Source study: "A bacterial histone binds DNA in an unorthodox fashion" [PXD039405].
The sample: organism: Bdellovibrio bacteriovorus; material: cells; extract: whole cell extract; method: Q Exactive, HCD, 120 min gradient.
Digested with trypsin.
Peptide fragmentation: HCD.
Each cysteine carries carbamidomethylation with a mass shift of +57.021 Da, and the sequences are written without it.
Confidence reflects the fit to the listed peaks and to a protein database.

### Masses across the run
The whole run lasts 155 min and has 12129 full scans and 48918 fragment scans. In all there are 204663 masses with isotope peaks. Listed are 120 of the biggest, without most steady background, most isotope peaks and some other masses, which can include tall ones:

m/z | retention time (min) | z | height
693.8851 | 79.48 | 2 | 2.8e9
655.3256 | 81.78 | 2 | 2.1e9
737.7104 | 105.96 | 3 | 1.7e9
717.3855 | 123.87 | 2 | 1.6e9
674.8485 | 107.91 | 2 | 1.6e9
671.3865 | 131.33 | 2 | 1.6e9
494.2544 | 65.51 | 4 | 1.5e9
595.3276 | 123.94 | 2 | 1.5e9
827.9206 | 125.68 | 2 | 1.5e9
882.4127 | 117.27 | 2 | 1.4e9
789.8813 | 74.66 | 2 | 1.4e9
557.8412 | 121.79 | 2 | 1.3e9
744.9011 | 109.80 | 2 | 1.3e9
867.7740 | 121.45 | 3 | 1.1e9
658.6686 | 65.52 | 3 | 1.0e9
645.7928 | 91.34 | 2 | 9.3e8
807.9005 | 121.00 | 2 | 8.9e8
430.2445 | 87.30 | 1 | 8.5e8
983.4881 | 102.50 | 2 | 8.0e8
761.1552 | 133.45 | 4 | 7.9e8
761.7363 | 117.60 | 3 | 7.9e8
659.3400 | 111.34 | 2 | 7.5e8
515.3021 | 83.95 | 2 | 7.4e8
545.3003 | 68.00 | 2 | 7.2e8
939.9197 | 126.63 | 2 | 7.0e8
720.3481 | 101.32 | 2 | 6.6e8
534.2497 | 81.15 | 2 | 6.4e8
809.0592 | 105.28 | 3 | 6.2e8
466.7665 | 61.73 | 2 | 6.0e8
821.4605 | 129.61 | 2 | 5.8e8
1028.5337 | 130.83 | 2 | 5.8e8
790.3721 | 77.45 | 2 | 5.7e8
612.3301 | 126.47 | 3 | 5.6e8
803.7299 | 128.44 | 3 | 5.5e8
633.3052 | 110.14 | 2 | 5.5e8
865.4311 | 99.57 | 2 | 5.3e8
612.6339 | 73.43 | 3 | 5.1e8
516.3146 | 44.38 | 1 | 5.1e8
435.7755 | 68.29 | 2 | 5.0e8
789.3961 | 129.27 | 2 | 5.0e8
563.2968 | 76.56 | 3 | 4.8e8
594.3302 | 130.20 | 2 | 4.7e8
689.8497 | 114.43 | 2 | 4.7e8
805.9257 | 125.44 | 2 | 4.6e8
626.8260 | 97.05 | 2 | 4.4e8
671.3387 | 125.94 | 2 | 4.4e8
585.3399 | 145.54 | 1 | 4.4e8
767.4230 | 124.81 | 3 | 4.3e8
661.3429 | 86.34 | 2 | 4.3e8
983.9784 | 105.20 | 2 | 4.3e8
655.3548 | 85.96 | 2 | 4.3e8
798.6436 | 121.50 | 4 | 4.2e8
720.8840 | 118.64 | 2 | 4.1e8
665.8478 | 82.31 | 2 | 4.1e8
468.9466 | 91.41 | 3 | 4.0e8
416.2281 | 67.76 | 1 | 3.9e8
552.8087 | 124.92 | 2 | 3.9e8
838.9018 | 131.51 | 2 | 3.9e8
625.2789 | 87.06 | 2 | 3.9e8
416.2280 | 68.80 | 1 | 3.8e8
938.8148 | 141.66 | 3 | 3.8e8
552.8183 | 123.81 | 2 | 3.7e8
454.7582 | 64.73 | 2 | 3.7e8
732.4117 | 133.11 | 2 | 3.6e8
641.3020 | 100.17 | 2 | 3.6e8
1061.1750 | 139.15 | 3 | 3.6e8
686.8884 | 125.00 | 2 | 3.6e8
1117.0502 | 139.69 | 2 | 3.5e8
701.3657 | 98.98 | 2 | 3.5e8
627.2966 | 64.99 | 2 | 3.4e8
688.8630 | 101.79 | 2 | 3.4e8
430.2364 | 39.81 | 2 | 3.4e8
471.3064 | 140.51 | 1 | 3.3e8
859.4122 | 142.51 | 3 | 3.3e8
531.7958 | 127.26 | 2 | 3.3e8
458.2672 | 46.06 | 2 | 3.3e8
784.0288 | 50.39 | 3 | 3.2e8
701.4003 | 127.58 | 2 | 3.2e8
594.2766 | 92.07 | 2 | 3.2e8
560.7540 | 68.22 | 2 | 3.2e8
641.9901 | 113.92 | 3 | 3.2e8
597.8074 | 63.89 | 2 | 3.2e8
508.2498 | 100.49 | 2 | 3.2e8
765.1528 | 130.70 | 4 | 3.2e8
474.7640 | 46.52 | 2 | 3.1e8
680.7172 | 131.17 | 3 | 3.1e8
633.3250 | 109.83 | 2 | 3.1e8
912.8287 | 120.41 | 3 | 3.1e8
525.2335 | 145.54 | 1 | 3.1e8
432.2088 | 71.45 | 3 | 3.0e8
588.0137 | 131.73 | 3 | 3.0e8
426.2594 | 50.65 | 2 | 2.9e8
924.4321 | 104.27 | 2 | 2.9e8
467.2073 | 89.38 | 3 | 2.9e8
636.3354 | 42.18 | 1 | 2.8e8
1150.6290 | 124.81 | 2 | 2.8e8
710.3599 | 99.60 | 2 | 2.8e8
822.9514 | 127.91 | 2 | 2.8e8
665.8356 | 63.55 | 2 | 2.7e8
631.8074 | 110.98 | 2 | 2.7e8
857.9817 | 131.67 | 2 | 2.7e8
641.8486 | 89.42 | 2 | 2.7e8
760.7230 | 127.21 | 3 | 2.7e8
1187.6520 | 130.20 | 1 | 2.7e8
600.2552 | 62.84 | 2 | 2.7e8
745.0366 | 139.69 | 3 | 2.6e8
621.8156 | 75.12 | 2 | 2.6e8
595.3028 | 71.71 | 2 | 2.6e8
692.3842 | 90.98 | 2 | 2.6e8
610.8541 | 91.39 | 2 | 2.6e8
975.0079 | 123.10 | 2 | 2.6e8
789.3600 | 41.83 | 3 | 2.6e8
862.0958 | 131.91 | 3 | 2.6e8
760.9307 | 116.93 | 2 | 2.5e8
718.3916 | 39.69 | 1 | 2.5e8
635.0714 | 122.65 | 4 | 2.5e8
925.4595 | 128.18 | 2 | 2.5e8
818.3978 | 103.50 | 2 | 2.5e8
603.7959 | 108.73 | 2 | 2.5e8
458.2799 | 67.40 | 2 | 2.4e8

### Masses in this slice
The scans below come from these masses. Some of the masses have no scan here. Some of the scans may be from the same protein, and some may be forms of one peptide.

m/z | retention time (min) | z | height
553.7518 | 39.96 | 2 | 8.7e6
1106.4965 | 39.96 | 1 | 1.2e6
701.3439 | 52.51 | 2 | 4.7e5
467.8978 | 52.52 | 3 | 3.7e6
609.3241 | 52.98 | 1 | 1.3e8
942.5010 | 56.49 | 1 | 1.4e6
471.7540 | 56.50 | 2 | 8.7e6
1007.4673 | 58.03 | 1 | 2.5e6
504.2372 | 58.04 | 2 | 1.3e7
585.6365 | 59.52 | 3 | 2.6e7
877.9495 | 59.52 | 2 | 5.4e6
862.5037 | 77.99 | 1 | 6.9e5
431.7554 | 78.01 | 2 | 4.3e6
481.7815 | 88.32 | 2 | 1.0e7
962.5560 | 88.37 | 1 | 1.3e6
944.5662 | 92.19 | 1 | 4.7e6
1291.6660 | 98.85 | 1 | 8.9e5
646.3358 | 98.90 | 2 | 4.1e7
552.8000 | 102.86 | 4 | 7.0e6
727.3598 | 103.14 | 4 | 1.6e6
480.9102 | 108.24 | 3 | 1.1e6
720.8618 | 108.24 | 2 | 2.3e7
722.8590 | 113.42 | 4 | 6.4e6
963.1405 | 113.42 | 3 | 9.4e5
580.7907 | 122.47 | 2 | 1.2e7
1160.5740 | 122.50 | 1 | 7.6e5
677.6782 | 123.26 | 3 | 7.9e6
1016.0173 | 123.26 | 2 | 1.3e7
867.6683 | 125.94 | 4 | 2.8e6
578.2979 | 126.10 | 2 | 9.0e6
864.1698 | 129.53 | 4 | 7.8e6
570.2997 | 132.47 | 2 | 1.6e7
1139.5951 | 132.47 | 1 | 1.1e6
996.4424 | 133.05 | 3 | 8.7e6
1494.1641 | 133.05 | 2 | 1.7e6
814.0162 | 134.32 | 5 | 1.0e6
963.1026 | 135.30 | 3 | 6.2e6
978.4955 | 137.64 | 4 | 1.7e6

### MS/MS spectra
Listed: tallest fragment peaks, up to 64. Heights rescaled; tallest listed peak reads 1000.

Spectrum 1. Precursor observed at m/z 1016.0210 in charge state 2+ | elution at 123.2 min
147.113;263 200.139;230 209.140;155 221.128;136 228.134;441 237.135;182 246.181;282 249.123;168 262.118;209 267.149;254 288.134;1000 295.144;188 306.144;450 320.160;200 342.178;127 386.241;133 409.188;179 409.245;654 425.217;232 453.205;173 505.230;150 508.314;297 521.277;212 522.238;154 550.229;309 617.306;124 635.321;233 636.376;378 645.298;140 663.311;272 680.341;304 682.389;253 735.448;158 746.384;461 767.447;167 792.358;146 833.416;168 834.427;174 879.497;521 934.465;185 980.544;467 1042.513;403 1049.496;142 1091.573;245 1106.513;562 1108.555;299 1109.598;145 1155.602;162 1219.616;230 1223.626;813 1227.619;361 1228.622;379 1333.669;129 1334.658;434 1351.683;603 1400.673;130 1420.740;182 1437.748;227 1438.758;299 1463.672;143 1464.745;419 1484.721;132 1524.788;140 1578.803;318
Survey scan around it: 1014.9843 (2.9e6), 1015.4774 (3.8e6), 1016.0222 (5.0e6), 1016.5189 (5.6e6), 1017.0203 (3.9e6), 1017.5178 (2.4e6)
Candidate: ASFFNLQDQTGSVQVYVK
Confidence: 90%
Fragment annotation: 147.113: y1, 246.181: y2, 409.245: y3, 508.314: y4, 636.376: y5, 735.448: y6, 879.497: y8, 980.544: y9, 1223.626: y11, 1351.683: y12, 1578.803: y14, 306.144: b3, 680.341: b6, 1091.573: y10-NH3, 1333.669: y12-H2O, 1334.658: y12-NH3, 288.134: b3-H2O, 550.229: b5-NH3, 663.311: b6-NH3, 200.139: int NL-CO, 228.134: int NL, 262.118: int FN, 267.149: int FF-CO, 295.144: int FF, 409.188: int FFN

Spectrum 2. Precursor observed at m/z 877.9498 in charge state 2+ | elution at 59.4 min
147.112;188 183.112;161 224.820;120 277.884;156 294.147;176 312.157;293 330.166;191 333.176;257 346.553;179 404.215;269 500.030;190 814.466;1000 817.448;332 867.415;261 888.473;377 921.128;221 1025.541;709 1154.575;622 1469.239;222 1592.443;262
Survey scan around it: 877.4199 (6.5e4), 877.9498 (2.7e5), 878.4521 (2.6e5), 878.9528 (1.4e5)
Candidate: ISEVTAEHAATLQAGEK
Confidence: 99%
Fragment annotation: 147.112: y1, 333.176: y3, 404.215: y4, 817.448: y8, 888.473: y9, 1025.541: y10, 1154.575: y11, 330.166: b3, 867.415: b8, 183.112: b2-H2O, 312.157: b3-H2O

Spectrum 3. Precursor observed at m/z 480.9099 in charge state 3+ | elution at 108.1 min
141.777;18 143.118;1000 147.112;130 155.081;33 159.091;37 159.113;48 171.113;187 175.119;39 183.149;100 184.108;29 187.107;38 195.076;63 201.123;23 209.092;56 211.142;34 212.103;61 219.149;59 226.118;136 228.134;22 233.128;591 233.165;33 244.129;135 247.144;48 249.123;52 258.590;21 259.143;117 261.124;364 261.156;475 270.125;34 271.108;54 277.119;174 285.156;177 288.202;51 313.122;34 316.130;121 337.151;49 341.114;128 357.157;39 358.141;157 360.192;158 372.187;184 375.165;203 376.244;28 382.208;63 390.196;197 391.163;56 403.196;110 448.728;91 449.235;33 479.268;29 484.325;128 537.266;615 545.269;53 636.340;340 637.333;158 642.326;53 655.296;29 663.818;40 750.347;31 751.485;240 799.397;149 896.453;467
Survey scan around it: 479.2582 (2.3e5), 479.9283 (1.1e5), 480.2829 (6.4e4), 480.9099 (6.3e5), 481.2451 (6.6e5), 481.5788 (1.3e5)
Candidate: GINPYPYVFENK
Confidence: 99%
Fragment annotation: 147.112: y1, 261.156: y2, 390.196: y3, 537.266: y4, 636.340: y5, 799.397: y6, 896.453: y7, 448.728: y7 2+, 171.113: b2, 285.156: b3, 382.208: b4, 545.269: b5, 642.326: b6, 244.129: y2-NH3, 372.187: y3-H2O, 143.118: a2, 184.108: int NP-CO, 212.103: int NP, 219.149: int VF-CO, 228.134: int IN, 233.128: int PY-CO, 247.144: int VF, 249.123: int FE-CO, 261.124: int PY, 277.119: int FE, 360.192: int PYV, 375.165: int NPY, 391.163: int FEN, 750.347: int PYVFEN

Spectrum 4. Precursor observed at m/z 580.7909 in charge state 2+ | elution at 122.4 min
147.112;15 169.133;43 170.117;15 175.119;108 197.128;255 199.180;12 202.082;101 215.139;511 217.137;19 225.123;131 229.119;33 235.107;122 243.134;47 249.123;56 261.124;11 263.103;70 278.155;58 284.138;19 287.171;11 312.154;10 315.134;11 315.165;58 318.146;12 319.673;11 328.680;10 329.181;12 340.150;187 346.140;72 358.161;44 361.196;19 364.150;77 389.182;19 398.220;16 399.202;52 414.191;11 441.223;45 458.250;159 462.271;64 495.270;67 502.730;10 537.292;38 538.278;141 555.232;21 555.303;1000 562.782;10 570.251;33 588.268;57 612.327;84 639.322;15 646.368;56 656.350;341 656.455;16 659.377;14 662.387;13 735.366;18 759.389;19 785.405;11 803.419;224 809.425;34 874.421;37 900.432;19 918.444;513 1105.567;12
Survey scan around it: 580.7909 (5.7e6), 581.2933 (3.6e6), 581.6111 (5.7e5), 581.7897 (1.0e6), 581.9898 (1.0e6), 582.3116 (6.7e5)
Candidate: EIDFTPPWR
Confidence: 99%
Fragment annotation: 175.119: y1, 361.196: y2, 458.250: y3, 555.303: y4, 278.155: y4 2+, 656.350: y5, 328.680: y5 2+, 803.419: y6, 918.444: y7, 243.134: b2, 358.161: b3, 441.223: y3-NH3, 537.292: y4-H2O, 538.278: y4-NH3, 639.322: y5-NH3, 319.673: y5-H2O 2+, 785.405: y6-H2O, 900.432: y7-H2O, 225.123: b2-H2O, 340.150: b3-H2O, 588.268: b5-H2O, 215.139: a2, 229.119: int ID, 235.107: int DF-CO, 249.123: int FT, 263.103: int DF, 284.138: int PW, 346.140: int DFT-H2O, 364.150: int DFT

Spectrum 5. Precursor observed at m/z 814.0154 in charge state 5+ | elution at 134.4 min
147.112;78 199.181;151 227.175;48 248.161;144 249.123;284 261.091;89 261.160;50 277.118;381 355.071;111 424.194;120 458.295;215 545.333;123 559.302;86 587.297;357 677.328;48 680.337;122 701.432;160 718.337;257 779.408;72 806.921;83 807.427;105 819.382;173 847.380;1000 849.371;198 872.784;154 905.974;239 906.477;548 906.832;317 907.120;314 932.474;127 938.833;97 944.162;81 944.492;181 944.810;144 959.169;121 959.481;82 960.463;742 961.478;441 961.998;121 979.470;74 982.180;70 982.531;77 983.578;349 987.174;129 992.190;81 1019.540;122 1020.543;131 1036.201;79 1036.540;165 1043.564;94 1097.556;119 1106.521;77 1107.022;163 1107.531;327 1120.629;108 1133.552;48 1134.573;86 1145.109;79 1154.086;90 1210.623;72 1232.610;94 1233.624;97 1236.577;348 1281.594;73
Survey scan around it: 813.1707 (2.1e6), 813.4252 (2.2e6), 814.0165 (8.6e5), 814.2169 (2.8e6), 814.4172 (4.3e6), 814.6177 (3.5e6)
Candidate: RGEMIMELFELTAEQHLVQPTFVMDHPVEISPLTK
Confidence: 99%
Fragment annotation: 147.112: y1, 248.161: y2, 458.295: y4, 545.333: y5, 983.578: y9, 1120.629: y10, 806.921: y14 2+, 905.974: y16 2+, 1019.540: y18 2+, 872.784: y23 3+, 906.477: y24 3+, 944.162: y25 3+, 987.174: y26 3+, 1036.201: y27 3+, 587.297: b5, 718.337: b6, 847.380: b7, 424.194: b7 2+, 960.463: b8, 1107.531: b9, 1236.577: b10, 961.478: y17-NH3 2+, 559.302: a5, 819.382: a7, 932.474: a8, 249.123: int TF, 261.091: int EM, 261.160: int LF, 277.118: int FE, 807.427: y14 2+ isotope, 944.492: y25 3+ isotope, 1036.540: y27 3+ isotope

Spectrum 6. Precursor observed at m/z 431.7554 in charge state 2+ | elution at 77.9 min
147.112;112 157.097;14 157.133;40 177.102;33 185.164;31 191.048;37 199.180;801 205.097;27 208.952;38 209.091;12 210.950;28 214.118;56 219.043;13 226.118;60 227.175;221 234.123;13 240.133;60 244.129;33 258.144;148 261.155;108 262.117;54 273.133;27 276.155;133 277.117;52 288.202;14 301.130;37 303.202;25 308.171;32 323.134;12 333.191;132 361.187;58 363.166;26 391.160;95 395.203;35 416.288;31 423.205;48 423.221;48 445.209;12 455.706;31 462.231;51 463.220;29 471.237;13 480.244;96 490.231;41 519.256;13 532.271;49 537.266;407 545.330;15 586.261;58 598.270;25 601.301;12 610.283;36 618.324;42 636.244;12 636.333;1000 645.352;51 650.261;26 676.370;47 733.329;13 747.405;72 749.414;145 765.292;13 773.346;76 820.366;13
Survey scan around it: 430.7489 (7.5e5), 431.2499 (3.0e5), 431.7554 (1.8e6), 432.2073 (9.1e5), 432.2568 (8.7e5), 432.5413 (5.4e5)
Candidate: LIVGGFEK
Confidence: 99%
Fragment annotation: 147.112: y1, 276.155: y2, 423.221: y3, 480.244: y4, 537.266: y5, 636.333: y6, 749.414: y7, 227.175: b2, 258.144: y2-H2O, 462.231: y4-H2O, 463.220: y4-NH3, 519.256: y5-H2O, 618.324: y6-H2O, 199.180: a2, 157.097: int VG, 177.102: int GF-CO, 205.097: int GF, 214.118: int VGG, 262.117: int GGF, 277.117: int FE, 361.187: int VGGF, 391.160: int GGFE

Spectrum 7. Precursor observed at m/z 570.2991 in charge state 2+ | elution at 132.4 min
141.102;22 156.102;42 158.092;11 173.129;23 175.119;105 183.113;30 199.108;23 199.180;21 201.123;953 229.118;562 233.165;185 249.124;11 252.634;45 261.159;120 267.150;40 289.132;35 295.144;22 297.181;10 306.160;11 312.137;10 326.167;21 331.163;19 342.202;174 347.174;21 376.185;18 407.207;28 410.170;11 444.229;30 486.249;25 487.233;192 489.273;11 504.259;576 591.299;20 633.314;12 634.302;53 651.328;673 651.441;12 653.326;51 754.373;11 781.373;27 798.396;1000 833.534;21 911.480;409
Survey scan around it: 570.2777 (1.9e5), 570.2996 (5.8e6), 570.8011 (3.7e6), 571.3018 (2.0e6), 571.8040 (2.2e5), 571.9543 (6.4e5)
Candidate: DIIFFPTMR
Confidence: 99%
Fragment annotation: 175.119: y1, 306.160: y2, 407.207: y3, 504.259: y4, 252.634: y4 2+, 651.328: y5, 326.167: y5 2+, 798.396: y6, 911.480: y7, 229.118: b2, 342.202: b3, 489.273: b4, 158.092: y1-NH3, 289.132: y2-NH3, 486.249: y4-H2O, 487.233: y4-NH3, 633.314: y5-H2O, 634.302: y5-NH3, 781.373: y6-NH3, 201.123: a2, 199.108: int PT, 233.165: int IF-CO, 261.159: int IF, 267.150: int FF-CO, 295.144: int FF

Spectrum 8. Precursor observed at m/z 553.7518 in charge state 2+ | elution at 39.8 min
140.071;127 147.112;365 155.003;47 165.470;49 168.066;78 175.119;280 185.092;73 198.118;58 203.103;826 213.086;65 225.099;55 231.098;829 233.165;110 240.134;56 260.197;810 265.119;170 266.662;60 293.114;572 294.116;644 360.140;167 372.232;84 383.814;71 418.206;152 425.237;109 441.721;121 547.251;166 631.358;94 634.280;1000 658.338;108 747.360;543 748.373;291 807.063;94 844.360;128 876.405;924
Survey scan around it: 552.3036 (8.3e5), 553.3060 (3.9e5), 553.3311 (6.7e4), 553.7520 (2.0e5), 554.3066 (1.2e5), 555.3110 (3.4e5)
Candidate: TEELSEQDR
Confidence: 99%
Fragment annotation: 175.119: y1, 418.206: y3, 547.251: y4, 634.280: y5, 747.360: y6, 876.405: y7, 231.098: b2, 360.140: b3, 265.119: y4-H2O 2+, 213.086: b2-H2O, 203.103: a2

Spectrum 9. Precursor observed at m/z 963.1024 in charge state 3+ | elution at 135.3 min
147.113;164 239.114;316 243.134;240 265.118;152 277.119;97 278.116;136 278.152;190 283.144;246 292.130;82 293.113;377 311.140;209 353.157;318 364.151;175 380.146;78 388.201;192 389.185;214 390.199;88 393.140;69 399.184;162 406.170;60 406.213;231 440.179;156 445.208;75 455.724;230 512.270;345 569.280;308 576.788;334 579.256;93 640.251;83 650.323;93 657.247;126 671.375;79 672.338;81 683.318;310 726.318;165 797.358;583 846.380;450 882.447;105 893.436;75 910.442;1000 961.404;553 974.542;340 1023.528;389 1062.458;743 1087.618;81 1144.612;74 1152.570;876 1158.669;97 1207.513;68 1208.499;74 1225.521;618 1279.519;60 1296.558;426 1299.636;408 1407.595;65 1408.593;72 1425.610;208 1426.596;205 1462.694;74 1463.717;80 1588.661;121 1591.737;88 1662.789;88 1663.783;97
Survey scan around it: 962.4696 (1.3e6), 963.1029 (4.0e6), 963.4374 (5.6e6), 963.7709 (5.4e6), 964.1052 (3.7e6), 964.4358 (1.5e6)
Candidate: THNPEFALLEFYEAYTDYNYQMK
Confidence: 99%
Fragment annotation: 147.113: y1, 278.152: y2, 406.213: y3, 569.280: y4, 683.318: y5, 846.380: y6, 961.404: y7, 1062.458: y8, 1225.521: y9, 1296.558: y10, 1425.610: y11, 1588.661: y12, 239.114: b2, 353.157: b3, 579.256: b5, 726.318: b6, 797.358: b7, 399.184: b7 2+, 910.442: b8, 455.724: b8 2+, 1023.528: b9, 512.270: b9 2+, 1152.570: b10, 576.788: b10 2+, 1299.636: b11, 650.323: b11 2+, 1462.694: b12, 1591.737: b13, 1662.789: b14, 388.201: y3-H2O, 389.185: y3-NH3, 1207.513: y9-H2O, 1208.499: y9-NH3, 1279.519: y10-NH3, 1407.595: y11-H2O, 882.447: a8, 243.134: int LE, 265.118: int YT, 277.119: int EF, 278.116: int YN, 283.144: int FY-CO, 292.130: int YQ, 293.113: int YE, 311.140: int FY, 364.151: int YEA, 380.146: int YTD, 393.140: int DYN, 406.170: int NYQ, 440.179: int EFY, 445.208: int PEFA, 671.375: int PEFALL, 1408.593: y11-H2O isotope, 1663.783: b14 isotope

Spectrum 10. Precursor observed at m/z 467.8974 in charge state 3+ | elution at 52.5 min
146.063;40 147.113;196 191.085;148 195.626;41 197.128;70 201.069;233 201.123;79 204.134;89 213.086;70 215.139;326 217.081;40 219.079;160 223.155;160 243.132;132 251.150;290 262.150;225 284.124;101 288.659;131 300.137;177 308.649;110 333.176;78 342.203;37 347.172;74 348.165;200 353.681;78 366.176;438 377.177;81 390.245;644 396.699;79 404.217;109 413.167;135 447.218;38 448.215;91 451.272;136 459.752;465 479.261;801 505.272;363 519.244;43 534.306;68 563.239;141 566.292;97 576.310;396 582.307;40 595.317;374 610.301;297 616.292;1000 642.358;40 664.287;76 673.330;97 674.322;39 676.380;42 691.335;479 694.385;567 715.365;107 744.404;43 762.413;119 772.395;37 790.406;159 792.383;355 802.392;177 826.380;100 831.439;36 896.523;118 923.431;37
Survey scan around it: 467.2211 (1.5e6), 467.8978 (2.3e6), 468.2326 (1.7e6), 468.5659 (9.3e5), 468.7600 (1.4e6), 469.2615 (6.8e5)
Candidate: HLDLMTDADSRK
Confidence: 99%
Fragment annotation: 147.113: y1, 390.245: y3, 195.626: y3 2+, 505.272: y4, 576.310: y5, 288.659: y5 2+, 691.335: y6, 792.383: y7, 396.699: y7 2+, 923.431: y8, 251.150: b2, 366.176: b3, 479.261: b4, 610.301: b5, 826.380: b7, 673.330: y6-H2O, 348.165: b3-H2O, 347.172: b6-H2O 2+, 223.155: a2, 582.307: a5, 217.081: int TD, 342.203: int LDL
Probably mixed in: MSVPDAEGK, 2+, precursor 467.22. Ions: 204.134: y2, 219.079: b2, 333.176: y3, 404.217: y4, 519.244: y5, 616.292: y6, 715.365: y7, 802.392: y8

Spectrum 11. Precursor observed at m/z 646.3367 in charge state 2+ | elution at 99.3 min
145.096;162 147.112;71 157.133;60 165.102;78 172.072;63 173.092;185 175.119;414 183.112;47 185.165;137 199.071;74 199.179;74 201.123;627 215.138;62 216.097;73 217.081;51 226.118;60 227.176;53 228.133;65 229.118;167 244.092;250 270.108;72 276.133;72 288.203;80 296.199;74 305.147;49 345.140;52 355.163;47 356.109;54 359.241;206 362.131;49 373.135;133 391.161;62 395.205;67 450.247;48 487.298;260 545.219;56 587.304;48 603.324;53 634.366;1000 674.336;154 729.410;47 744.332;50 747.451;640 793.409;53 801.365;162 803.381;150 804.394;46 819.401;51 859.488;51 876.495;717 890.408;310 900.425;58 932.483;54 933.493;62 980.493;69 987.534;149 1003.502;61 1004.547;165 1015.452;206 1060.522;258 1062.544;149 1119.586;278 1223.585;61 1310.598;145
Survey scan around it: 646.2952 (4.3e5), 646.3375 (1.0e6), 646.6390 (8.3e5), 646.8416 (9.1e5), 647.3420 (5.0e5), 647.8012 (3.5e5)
Candidate: ATDQEIFQAIR
Confidence: 99%
Fragment annotation: 175.119: y1, 288.203: y2, 359.241: y3, 487.298: y4, 634.366: y5, 747.451: y6, 876.495: y7, 1004.547: y8, 1119.586: y9, 173.092: b2, 545.219: b5, 987.534: y8-NH3, 270.108: b3-H2O, 145.096: a2, 199.071: int TD-H2O, 216.097: int DQ-CO, 217.081: int TD, 244.092: int DQ, 276.133: int FQ, 345.140: int TDQ, 373.135: int DQE

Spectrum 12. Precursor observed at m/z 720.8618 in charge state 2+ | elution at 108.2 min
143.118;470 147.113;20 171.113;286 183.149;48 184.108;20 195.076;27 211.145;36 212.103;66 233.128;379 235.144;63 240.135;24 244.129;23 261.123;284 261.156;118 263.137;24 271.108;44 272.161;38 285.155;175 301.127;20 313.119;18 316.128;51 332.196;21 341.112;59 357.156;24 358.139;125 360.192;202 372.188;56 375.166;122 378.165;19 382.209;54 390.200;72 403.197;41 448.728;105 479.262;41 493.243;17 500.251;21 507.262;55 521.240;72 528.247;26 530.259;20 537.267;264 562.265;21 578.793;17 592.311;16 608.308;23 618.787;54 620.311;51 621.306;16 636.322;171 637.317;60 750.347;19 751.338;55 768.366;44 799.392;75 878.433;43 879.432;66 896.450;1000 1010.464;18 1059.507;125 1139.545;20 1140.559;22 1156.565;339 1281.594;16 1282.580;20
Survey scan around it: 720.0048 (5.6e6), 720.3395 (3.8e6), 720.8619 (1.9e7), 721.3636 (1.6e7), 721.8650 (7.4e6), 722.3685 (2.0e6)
The same neutral mass as scan 3, at another charge and at about the same time. The peaks in common include that scan's b4, y1, y2, y3, y4, y6, y7 and y7 2+.
Candidate: GINPYPYVFENK
Confidence: 99%
Fragment annotation: 147.113: y1, 261.156: y2, 390.200: y3, 537.267: y4, 799.392: y6, 896.450: y7, 448.728: y7 2+, 1059.507: y8, 530.259: y8 2+, 1156.565: y9, 578.793: y9 2+, 171.113: b2, 285.155: b3, 382.209: b4, 244.129: y2-NH3, 372.188: y3-H2O, 878.433: y7-H2O, 1139.545: y9-NH3, 528.247: b5-NH3, 143.118: a2, 184.108: int NP-CO, 212.103: int NP, 233.128: int PY-CO, 235.144: int YV-CO, 261.123: int PY, 263.137: int YV, 360.192: int PYV, 375.166: int NPY, 507.262: int PYVF, 521.240: int PYPY, 620.311: int PYPYV, 750.347: int PYVFEN

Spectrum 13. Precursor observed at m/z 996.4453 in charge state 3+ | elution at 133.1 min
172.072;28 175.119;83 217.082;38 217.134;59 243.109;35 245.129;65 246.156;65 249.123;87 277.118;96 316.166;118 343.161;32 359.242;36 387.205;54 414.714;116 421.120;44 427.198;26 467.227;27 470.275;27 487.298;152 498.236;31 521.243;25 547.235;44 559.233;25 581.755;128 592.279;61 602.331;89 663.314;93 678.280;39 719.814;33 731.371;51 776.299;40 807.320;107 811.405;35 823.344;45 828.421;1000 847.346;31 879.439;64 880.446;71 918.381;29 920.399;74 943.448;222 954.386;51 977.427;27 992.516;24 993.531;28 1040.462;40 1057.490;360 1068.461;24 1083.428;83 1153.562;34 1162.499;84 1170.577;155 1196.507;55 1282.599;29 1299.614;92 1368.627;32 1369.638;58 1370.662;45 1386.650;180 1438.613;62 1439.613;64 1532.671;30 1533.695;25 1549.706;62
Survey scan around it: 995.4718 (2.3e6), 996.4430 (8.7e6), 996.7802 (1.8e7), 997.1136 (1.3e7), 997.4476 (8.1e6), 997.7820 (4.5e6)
Candidate: FEPFAACMEIGNAYSELNDPEDQLAR
Confidence: 99%
Fragment annotation: 175.119: y1, 246.156: y2, 359.242: y3, 487.298: y4, 602.331: y5, 731.371: y6, 828.421: y7, 414.714: y7 2+, 943.448: y8, 1057.490: y9, 1170.577: y10, 1299.614: y11, 1386.650: y12, 1549.706: y13, 277.118: b2, 521.243: b4, 592.279: b5, 663.314: b6, 823.344: b7, 954.386: b8, 1083.428: b9, 1196.507: b10, 1438.613: b13, 470.275: y4-NH3, 1040.462: y9-NH3, 1282.599: y11-NH3, 1368.627: y12-H2O, 249.123: a2, 172.072: int GN, 217.082: int SE, 217.134: int PF-CO, 243.109: int GNA, 245.129: int PF, 316.166: int PFA, 343.161: int LND, 387.205: int PFAA, 421.120: int CME, 547.235: int PFAAC, 1439.613: b13 isotope

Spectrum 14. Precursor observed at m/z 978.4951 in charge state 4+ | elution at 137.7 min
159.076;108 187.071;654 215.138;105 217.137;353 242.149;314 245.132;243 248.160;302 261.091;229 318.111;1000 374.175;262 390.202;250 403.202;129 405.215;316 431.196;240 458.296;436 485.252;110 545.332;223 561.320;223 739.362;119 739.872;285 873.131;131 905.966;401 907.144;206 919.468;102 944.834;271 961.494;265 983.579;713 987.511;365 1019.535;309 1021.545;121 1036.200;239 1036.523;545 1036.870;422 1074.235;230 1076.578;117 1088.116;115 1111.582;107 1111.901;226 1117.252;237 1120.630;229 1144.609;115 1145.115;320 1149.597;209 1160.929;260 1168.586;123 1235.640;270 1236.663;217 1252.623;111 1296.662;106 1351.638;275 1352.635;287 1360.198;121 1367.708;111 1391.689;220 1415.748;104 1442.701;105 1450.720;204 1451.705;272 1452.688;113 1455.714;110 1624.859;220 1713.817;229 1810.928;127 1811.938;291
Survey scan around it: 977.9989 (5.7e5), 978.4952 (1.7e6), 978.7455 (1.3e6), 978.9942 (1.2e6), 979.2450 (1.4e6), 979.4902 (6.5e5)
Candidate: GEMIMELFELTAEQHLVQPTFVMDHPVEISPLTK via the M+1 peak
Confidence: 90%
Fragment annotation: 248.160: y2, 458.296: y4, 545.332: y5, 983.579: y9, 1120.630: y10, 1235.640: y11, 1810.928: y16, 905.966: y16 2+, 1019.535: y18 2+, 1144.609: y20 2+, 1415.748: y25 2+, 1036.200: y27 3+, 187.071: b2, 318.111: b3, 431.196: b4, 961.494: y17-NH3 2+, 159.076: a2, 403.202: a4, 374.175: int EMI, 390.202: int ELF, 1145.115: y20 2+ isotope, 1811.938: y16 isotope

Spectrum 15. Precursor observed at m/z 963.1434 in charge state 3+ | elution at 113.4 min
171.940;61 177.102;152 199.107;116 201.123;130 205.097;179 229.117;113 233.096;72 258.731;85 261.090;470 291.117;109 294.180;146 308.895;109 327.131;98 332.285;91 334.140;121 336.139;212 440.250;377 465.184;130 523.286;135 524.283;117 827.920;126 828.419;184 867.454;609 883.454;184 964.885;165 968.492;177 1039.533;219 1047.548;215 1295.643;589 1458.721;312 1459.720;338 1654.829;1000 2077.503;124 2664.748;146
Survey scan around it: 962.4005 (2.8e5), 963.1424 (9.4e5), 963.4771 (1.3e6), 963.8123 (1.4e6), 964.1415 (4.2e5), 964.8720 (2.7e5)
Candidate: GFMEVETPTLQPVYGGAAATPFTTHHK
Confidence: 90%
Fragment annotation: 867.454: y7, 968.492: y8, 1039.533: y9, 1295.643: y13, 1458.721: y14, 1654.829: y16, 827.920: y16 2+, 1047.548: y20 2+, 205.097: b2, 336.139: b3, 465.184: b4, 177.102: a2, 199.107: int TP, 201.123: int EV-CO, 229.117: int EV, 233.096: int ME-CO, 261.090: int ME, 440.250: int PTLQ, 828.419: y16 2+ isotope, 1459.720: y14 isotope

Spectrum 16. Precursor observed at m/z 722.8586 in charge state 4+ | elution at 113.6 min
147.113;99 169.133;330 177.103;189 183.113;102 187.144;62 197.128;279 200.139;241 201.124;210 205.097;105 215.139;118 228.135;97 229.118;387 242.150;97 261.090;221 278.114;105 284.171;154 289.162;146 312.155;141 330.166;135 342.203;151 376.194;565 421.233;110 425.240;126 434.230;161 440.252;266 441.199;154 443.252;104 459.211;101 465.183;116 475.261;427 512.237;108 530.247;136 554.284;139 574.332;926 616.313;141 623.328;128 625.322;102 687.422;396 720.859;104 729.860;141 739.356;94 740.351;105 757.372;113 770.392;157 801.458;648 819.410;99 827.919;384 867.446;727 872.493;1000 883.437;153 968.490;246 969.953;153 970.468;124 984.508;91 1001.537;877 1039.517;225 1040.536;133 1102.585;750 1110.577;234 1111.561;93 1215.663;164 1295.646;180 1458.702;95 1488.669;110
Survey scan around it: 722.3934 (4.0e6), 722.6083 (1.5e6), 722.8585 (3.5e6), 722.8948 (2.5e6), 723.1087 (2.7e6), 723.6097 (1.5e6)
Candidate: GFMEVETPTLQPVYGGAAATPFTTHHK via the M+1 peak
Confidence: 99%
Fragment annotation: 147.113: y1, 284.171: y2, 421.233: y3, 623.328: y5, 770.392: y6, 867.446: y7, 434.230: y7 2+, 968.490: y8, 1039.517: y9, 1110.577: y10, 1295.646: y13, 1458.702: y14, 729.860: y14 2+, 827.919: y16 2+, 205.097: b2, 465.183: b4, 720.859: y14-H2O 2+, 819.410: y16-NH3 2+, 883.437: y17-NH3 2+, 177.103: a2, 278.114: int YGG, 312.155: int VET-H2O, 330.166: int VET, 440.252: int PTLQ, 459.211: int EVET

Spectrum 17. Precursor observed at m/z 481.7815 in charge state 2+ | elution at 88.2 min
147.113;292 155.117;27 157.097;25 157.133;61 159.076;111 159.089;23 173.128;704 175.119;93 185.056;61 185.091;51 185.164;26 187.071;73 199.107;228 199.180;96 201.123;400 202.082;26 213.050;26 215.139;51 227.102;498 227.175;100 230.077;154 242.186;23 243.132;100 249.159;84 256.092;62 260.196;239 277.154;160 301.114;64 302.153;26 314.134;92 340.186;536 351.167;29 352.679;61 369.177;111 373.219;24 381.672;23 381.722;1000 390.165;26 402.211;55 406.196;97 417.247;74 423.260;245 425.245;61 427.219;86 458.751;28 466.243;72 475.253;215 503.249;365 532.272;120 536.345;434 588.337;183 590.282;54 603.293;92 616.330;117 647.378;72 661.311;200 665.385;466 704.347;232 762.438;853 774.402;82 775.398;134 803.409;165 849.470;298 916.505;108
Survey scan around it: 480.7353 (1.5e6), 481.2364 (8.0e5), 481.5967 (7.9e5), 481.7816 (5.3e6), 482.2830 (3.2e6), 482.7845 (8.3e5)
Candidate: ISPELYLK
Confidence: 99%
Fragment annotation: 147.113: y1, 260.196: y2, 423.260: y3, 536.345: y4, 665.385: y5, 762.438: y6, 381.722: y6 2+, 849.470: y7, 201.123: b2, 427.219: b4, 242.186: y2-H2O, 647.378: y5-H2O, 173.128: a2, 157.097: int SP-CO, 185.091: int SP, 199.107: int PE-CO, 215.139: int EL-CO, 227.102: int PE, 243.132: int EL, 249.159: int LY-CO, 277.154: int LY, 314.134: int SPE, 340.186: int PEL, 406.196: int ELY, 503.249: int PELY, 616.330: int PELYL
Probably mixed in: DALEDLER, 2+, precursor 480.74. Ions: 175.119: y1, 187.071: b2, 417.247: y3, 532.272: y4, 661.311: y5, 774.402: y6

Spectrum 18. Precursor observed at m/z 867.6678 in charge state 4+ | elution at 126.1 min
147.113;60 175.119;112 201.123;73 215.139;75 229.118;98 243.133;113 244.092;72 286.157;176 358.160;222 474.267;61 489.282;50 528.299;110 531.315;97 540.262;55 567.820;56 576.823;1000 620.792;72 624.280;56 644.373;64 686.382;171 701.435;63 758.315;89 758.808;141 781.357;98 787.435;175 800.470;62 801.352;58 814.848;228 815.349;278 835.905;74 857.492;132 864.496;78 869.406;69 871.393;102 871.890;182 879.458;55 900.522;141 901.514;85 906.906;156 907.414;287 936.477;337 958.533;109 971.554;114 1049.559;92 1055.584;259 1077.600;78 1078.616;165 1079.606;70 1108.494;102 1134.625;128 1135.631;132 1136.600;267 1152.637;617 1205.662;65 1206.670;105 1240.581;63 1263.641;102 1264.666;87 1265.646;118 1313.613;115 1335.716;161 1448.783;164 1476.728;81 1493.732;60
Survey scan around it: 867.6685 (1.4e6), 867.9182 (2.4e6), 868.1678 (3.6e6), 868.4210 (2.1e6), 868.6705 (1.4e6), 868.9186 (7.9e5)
Candidate: AKDEEAHPMDEDFLLAIDAGM[+15.9949]PPTGGVGIGIER
Confidence: 90%
Fragment annotation: 175.119: y1, 474.267: y4, 644.373: y6, 800.470: y8, 857.492: y9, 958.533: y10, 1055.584: y11, 528.299: y11 2+, 1152.637: y12, 576.823: y12 2+, 814.848: b14 2+, 871.393: b15 2+, 906.906: b16 2+, 1134.625: y12-H2O, 567.820: y12-H2O 2+, 244.092: int DAG, 815.349: b14 2+ isotope, 871.890: b15 2+ isotope, 907.414: b16 2+ isotope, 1135.631: y12-H2O isotope
Probably mixed in: VWLEQGGVYVISNLR, 2+, precursor 866.97. Ions: 286.157: b2, 489.282: y4, 701.435: y6, 864.496: y7, 1077.600: y10, 1205.662: y11

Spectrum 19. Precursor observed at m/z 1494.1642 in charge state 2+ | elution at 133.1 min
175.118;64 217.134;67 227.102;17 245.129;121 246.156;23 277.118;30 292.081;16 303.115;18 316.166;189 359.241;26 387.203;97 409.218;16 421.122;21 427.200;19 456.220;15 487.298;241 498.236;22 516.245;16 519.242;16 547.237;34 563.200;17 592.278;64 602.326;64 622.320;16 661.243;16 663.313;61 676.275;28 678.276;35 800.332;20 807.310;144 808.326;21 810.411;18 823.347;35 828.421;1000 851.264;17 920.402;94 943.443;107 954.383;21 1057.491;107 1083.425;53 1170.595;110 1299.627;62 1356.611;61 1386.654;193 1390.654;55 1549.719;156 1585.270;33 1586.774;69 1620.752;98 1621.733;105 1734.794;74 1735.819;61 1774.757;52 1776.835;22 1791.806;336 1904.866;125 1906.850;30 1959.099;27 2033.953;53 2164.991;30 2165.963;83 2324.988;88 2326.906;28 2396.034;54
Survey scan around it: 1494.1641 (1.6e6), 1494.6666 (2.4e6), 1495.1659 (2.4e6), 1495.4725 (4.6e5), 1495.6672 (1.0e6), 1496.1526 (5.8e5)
Same neutral mass as scan 13, in a different charge state and at about the same time. The peaks in common include that scan's y5, y7, y8, y9, y10, y11, y12 and y13.
Candidate: FEPFAACMEIGNAYSELNDPEDQLAR
Confidence: 99%
Fragment annotation: 175.118: y1, 246.156: y2, 359.241: y3, 487.298: y4, 602.326: y5, 828.421: y7, 943.443: y8, 1057.491: y9, 1170.595: y10, 1299.627: y11, 1386.654: y12, 1549.719: y13, 1620.752: y14, 1734.794: y15, 1791.806: y16, 1904.866: y17, 2033.953: y18, 2164.991: y19, 2324.988: y20, 2396.034: y21, 277.118: b2, 592.278: b5, 663.313: b6, 823.347: b7, 954.383: b8, 1083.425: b9, 810.411: y7-H2O, 1774.757: y16-NH3, 217.134: int PF-CO, 227.102: int EP, 245.129: int PF, 292.081: int CM, 303.115: int AAC, 316.166: int PFA, 387.203: int PFAA, 421.122: int CME, 547.237: int PFAAC, 678.276: int PFAACM

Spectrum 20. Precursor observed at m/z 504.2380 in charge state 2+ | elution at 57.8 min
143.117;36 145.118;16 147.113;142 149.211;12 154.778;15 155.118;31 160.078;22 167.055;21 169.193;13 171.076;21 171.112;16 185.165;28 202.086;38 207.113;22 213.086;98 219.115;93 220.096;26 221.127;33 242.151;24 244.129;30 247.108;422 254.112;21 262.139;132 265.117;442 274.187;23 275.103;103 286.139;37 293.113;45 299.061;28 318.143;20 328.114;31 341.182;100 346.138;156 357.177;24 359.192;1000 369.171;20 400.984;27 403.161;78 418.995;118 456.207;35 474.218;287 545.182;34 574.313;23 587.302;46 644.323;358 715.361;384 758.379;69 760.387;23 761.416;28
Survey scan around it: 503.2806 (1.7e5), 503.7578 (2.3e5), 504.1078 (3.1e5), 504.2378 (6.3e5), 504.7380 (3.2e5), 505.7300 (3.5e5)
Candidate: EYAGIDPDK
Confidence: 99%
Fragment annotation: 147.113: y1, 262.139: y2, 359.192: y3, 474.218: y4, 587.302: y5, 644.323: y6, 715.361: y7, 293.113: b2, 244.129: y2-H2O, 341.182: y3-H2O, 456.207: y4-H2O, 275.103: b2-H2O, 346.138: b3-H2O, 403.161: b4-H2O, 265.117: a2, 143.117: int GI-CO, 171.112: int GI, 213.086: int DP, 242.151: int AGI, 286.139: int GID, 328.114: int DPD, 357.177: int AGID

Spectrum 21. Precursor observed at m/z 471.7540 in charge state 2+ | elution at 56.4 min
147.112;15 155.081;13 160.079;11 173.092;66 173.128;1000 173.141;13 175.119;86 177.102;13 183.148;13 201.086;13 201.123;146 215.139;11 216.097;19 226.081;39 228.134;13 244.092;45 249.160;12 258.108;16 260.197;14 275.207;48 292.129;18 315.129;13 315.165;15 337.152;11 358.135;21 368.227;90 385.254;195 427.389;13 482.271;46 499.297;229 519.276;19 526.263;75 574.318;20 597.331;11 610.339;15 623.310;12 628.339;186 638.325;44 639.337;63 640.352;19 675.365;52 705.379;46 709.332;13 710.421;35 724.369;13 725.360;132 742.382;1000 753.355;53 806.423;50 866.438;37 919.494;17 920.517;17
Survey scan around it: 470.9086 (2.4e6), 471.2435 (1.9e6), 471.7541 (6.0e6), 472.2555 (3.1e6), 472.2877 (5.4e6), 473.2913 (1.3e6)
Candidate: SINENPLR
Confidence: 99%
Fragment annotation: 175.119: y1, 385.254: y3, 499.297: y4, 628.339: y5, 742.382: y6, 201.123: b2, 315.165: b3, 368.227: y3-NH3, 482.271: y4-NH3, 724.369: y6-H2O, 725.360: y6-NH3, 173.128: a2, 216.097: int NE-CO, 226.081: int NE-H2O, 228.134: int IN, 244.092: int NE, 358.135: int NEN

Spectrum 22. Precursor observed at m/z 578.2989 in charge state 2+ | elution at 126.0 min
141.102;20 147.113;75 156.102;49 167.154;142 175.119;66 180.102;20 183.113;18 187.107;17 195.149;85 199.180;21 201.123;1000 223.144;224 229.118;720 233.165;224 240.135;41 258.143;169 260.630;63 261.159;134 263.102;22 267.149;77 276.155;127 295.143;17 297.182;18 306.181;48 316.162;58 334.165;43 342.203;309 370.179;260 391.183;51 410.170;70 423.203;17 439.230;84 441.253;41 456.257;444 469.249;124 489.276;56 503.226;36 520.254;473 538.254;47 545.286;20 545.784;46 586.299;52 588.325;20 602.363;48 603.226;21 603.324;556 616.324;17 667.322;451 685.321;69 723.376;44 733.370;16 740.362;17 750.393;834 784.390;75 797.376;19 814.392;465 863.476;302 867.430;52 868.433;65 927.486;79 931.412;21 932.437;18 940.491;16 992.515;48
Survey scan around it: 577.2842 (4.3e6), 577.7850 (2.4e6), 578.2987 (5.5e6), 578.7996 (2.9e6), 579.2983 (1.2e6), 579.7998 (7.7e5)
Against scan 7, the neutral mass is about 16.00 Da heavier. Recurring here: that scan's b2, b3, b4 and y1. Moved by the same mass, divided by the ion's charge: that scan's y3 to 423.203, y4 to 520.254, y4 2+ to 260.630, y5 to 667.322, y5 2+ to 334.165.
Candidate: DIIFFPTM[+15.9949]R
Confidence: 99%
Fragment annotation: 175.119: y1, 423.203: y3, 520.254: y4, 260.630: y4 2+, 667.322: y5, 334.165: y5 2+, 814.392: y6, 229.118: b2, 342.203: b3, 489.276: b4, 456.257: y4-CH4SO, 503.226: y4-NH3, 603.324: y5-CH4SO, 750.393: y6-CH4SO, 863.476: y7-CH4SO, 201.123: a2, 233.165: int IF-CO, 261.159: int IF, 267.149: int FF-CO, 295.143: int FF

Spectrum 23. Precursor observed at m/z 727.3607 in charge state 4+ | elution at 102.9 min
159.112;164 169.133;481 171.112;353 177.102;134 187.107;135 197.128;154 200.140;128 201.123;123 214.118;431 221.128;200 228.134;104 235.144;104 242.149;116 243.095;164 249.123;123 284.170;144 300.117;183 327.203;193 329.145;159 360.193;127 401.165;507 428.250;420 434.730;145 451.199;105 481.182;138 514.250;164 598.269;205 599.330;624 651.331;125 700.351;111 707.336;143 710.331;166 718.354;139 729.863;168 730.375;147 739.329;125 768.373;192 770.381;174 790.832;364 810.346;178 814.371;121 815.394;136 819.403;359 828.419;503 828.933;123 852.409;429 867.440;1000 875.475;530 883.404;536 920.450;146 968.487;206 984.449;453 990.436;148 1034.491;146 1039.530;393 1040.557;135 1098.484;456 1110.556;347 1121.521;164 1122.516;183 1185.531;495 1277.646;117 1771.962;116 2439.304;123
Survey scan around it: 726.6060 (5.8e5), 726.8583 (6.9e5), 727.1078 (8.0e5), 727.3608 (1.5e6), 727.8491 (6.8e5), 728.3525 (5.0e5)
Candidate: GFM[+15.9949]EVETPTLQPVYGGAAATPFTTHHK via the M+3 peak
Confidence: 90%
Fragment annotation: 284.170: y2, 770.381: y6, 867.440: y7, 968.487: y8, 1039.530: y9, 1110.556: y10, 729.863: y14 2+, 481.182: b4, 810.346: b7, 1121.521: b10, 1277.646: y13-H2O, 819.403: y16-NH3 2+, 990.436: b9-H2O, 177.102: a2, 214.118: int AAA, 360.193: int PVY, 1122.516: b10 isotope

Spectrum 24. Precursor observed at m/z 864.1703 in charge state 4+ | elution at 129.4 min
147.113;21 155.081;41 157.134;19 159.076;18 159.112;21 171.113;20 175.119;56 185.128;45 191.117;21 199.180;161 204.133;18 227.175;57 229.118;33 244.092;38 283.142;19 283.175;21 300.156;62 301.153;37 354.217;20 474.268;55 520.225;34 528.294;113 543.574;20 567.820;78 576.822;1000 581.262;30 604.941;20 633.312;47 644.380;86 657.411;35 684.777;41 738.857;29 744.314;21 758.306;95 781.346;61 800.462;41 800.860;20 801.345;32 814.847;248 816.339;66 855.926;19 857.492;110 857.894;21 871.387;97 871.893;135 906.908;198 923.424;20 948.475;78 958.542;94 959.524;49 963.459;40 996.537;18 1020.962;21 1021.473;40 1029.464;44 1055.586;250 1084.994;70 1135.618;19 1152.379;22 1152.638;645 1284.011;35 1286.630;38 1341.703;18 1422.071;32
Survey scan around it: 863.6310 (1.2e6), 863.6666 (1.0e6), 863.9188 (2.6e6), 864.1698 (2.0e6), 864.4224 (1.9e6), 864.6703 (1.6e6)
Candidate: AKDEEAHPMDEDFLLAIDAGMPPTGGVGIGIER via the M+2 peak
Confidence: 99%
Fragment annotation: 175.119: y1, 474.268: y4, 644.380: y6, 800.462: y8, 857.492: y9, 958.542: y10, 1055.586: y11, 528.294: y11 2+, 1152.638: y12, 576.822: y12 2+, 781.346: b7, 684.777: b12 2+, 758.306: b13 2+, 814.847: b14 2+, 543.574: b14 3+, 871.387: b15 2+, 581.262: b15 3+, 906.908: b16 2+, 604.941: b16 3+, 963.459: b17 2+, 1020.962: b18 2+, 1084.994: b20 2+, 1135.618: y12-NH3, 567.820: y12-H2O 2+, 157.134: int LA-CO, 159.076: int TG, 171.113: int GI, 185.128: int LA, 199.180: int LL-CO, 227.175: int LL, 229.118: int ID, 244.092: int DAG, 300.156: int AID, 871.893: b15 2+ isotope, 1021.473: b18 2+ isotope

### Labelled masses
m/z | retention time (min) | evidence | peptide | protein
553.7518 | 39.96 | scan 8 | TEELSEQDR | lysS
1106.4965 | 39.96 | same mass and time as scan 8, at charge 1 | TEELSEQDR | lysS
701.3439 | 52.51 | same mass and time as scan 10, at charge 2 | HLDLMTDADSRK | lysS
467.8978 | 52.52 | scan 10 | HLDLMTDADSRK | lysS
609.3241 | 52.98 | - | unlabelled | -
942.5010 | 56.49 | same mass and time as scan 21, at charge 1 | SINENPLR | lysS
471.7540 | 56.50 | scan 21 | SINENPLR | lysS
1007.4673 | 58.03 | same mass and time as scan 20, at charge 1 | EYAGIDPDK | lysS
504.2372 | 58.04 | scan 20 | EYAGIDPDK | lysS
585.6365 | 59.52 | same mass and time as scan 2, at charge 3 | ISEVTAEHAATLQAGEK | lysS
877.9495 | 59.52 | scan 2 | ISEVTAEHAATLQAGEK | lysS
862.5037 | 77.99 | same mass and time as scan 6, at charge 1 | LIVGGFEK | lysS
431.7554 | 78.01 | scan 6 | LIVGGFEK | lysS
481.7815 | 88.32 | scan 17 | ISPELYLK | lysS
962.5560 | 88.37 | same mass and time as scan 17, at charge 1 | ISPELYLK | lysS
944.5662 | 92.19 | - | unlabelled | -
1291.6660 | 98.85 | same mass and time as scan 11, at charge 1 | ATDQEIFQAIR | lysS
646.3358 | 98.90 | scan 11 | ATDQEIFQAIR | lysS
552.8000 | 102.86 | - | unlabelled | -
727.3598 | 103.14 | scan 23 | GFM[+15.9949]EVETPTLQPVYGGAAATPFTTHHK via the M+3 peak | lysS
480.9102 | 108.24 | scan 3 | GINPYPYVFENK | lysS
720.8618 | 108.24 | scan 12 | GINPYPYVFENK | lysS
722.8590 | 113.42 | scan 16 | GFMEVETPTLQPVYGGAAATPFTTHHK via the M+1 peak | lysS
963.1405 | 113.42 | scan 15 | GFMEVETPTLQPVYGGAAATPFTTHHK | lysS
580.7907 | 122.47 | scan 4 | EIDFTPPWR | lysS
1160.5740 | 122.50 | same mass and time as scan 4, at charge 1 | EIDFTPPWR | lysS
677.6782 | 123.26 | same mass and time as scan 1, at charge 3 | ASFFNLQDQTGSVQVYVK | lysS
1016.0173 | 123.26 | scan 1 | ASFFNLQDQTGSVQVYVK | lysS
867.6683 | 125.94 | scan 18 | AKDEEAHPMDEDFLLAIDAGM[+15.9949]PPTGGVGIGIER | lysS
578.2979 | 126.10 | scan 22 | DIIFFPTM[+15.9949]R | lysS
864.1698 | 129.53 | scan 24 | AKDEEAHPMDEDFLLAIDAGMPPTGGVGIGIER via the M+2 peak | lysS
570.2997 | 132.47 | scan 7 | DIIFFPTMR | lysS
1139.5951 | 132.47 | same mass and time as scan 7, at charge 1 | DIIFFPTMR | lysS
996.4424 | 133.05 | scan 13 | FEPFAACMEIGNAYSELNDPEDQLAR | lysS
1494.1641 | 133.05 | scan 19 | FEPFAACMEIGNAYSELNDPEDQLAR | lysS
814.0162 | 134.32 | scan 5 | RGEMIMELFELTAEQHLVQPTFVMDHPVEISPLTK | lysS
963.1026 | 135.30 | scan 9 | THNPEFALLEFYEAYTDYNYQMK | lysS
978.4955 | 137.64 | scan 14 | GEMIMELFELTAEQHLVQPTFVMDHPVEISPLTK via the M+1 peak | lysS

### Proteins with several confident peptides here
- Scans 1, 2, 3, 4, 5, 6, 7, 8, 9, 10, 11, 12, 13, 14, 15, 16, 17, 18, 19, 20, 21, 22, 23 and 24: 18 peptides of Lysine--tRNA ligase (lysS, Q6MKP9). These scans cover residues 14-21, 35-46, 49-65, 86-112, 173-184, 204-230, 240-247, 249-256, 272-294, 319-327, 337-356, 368-402, 414-439, 448-480 and 493-501 of its 504 residues.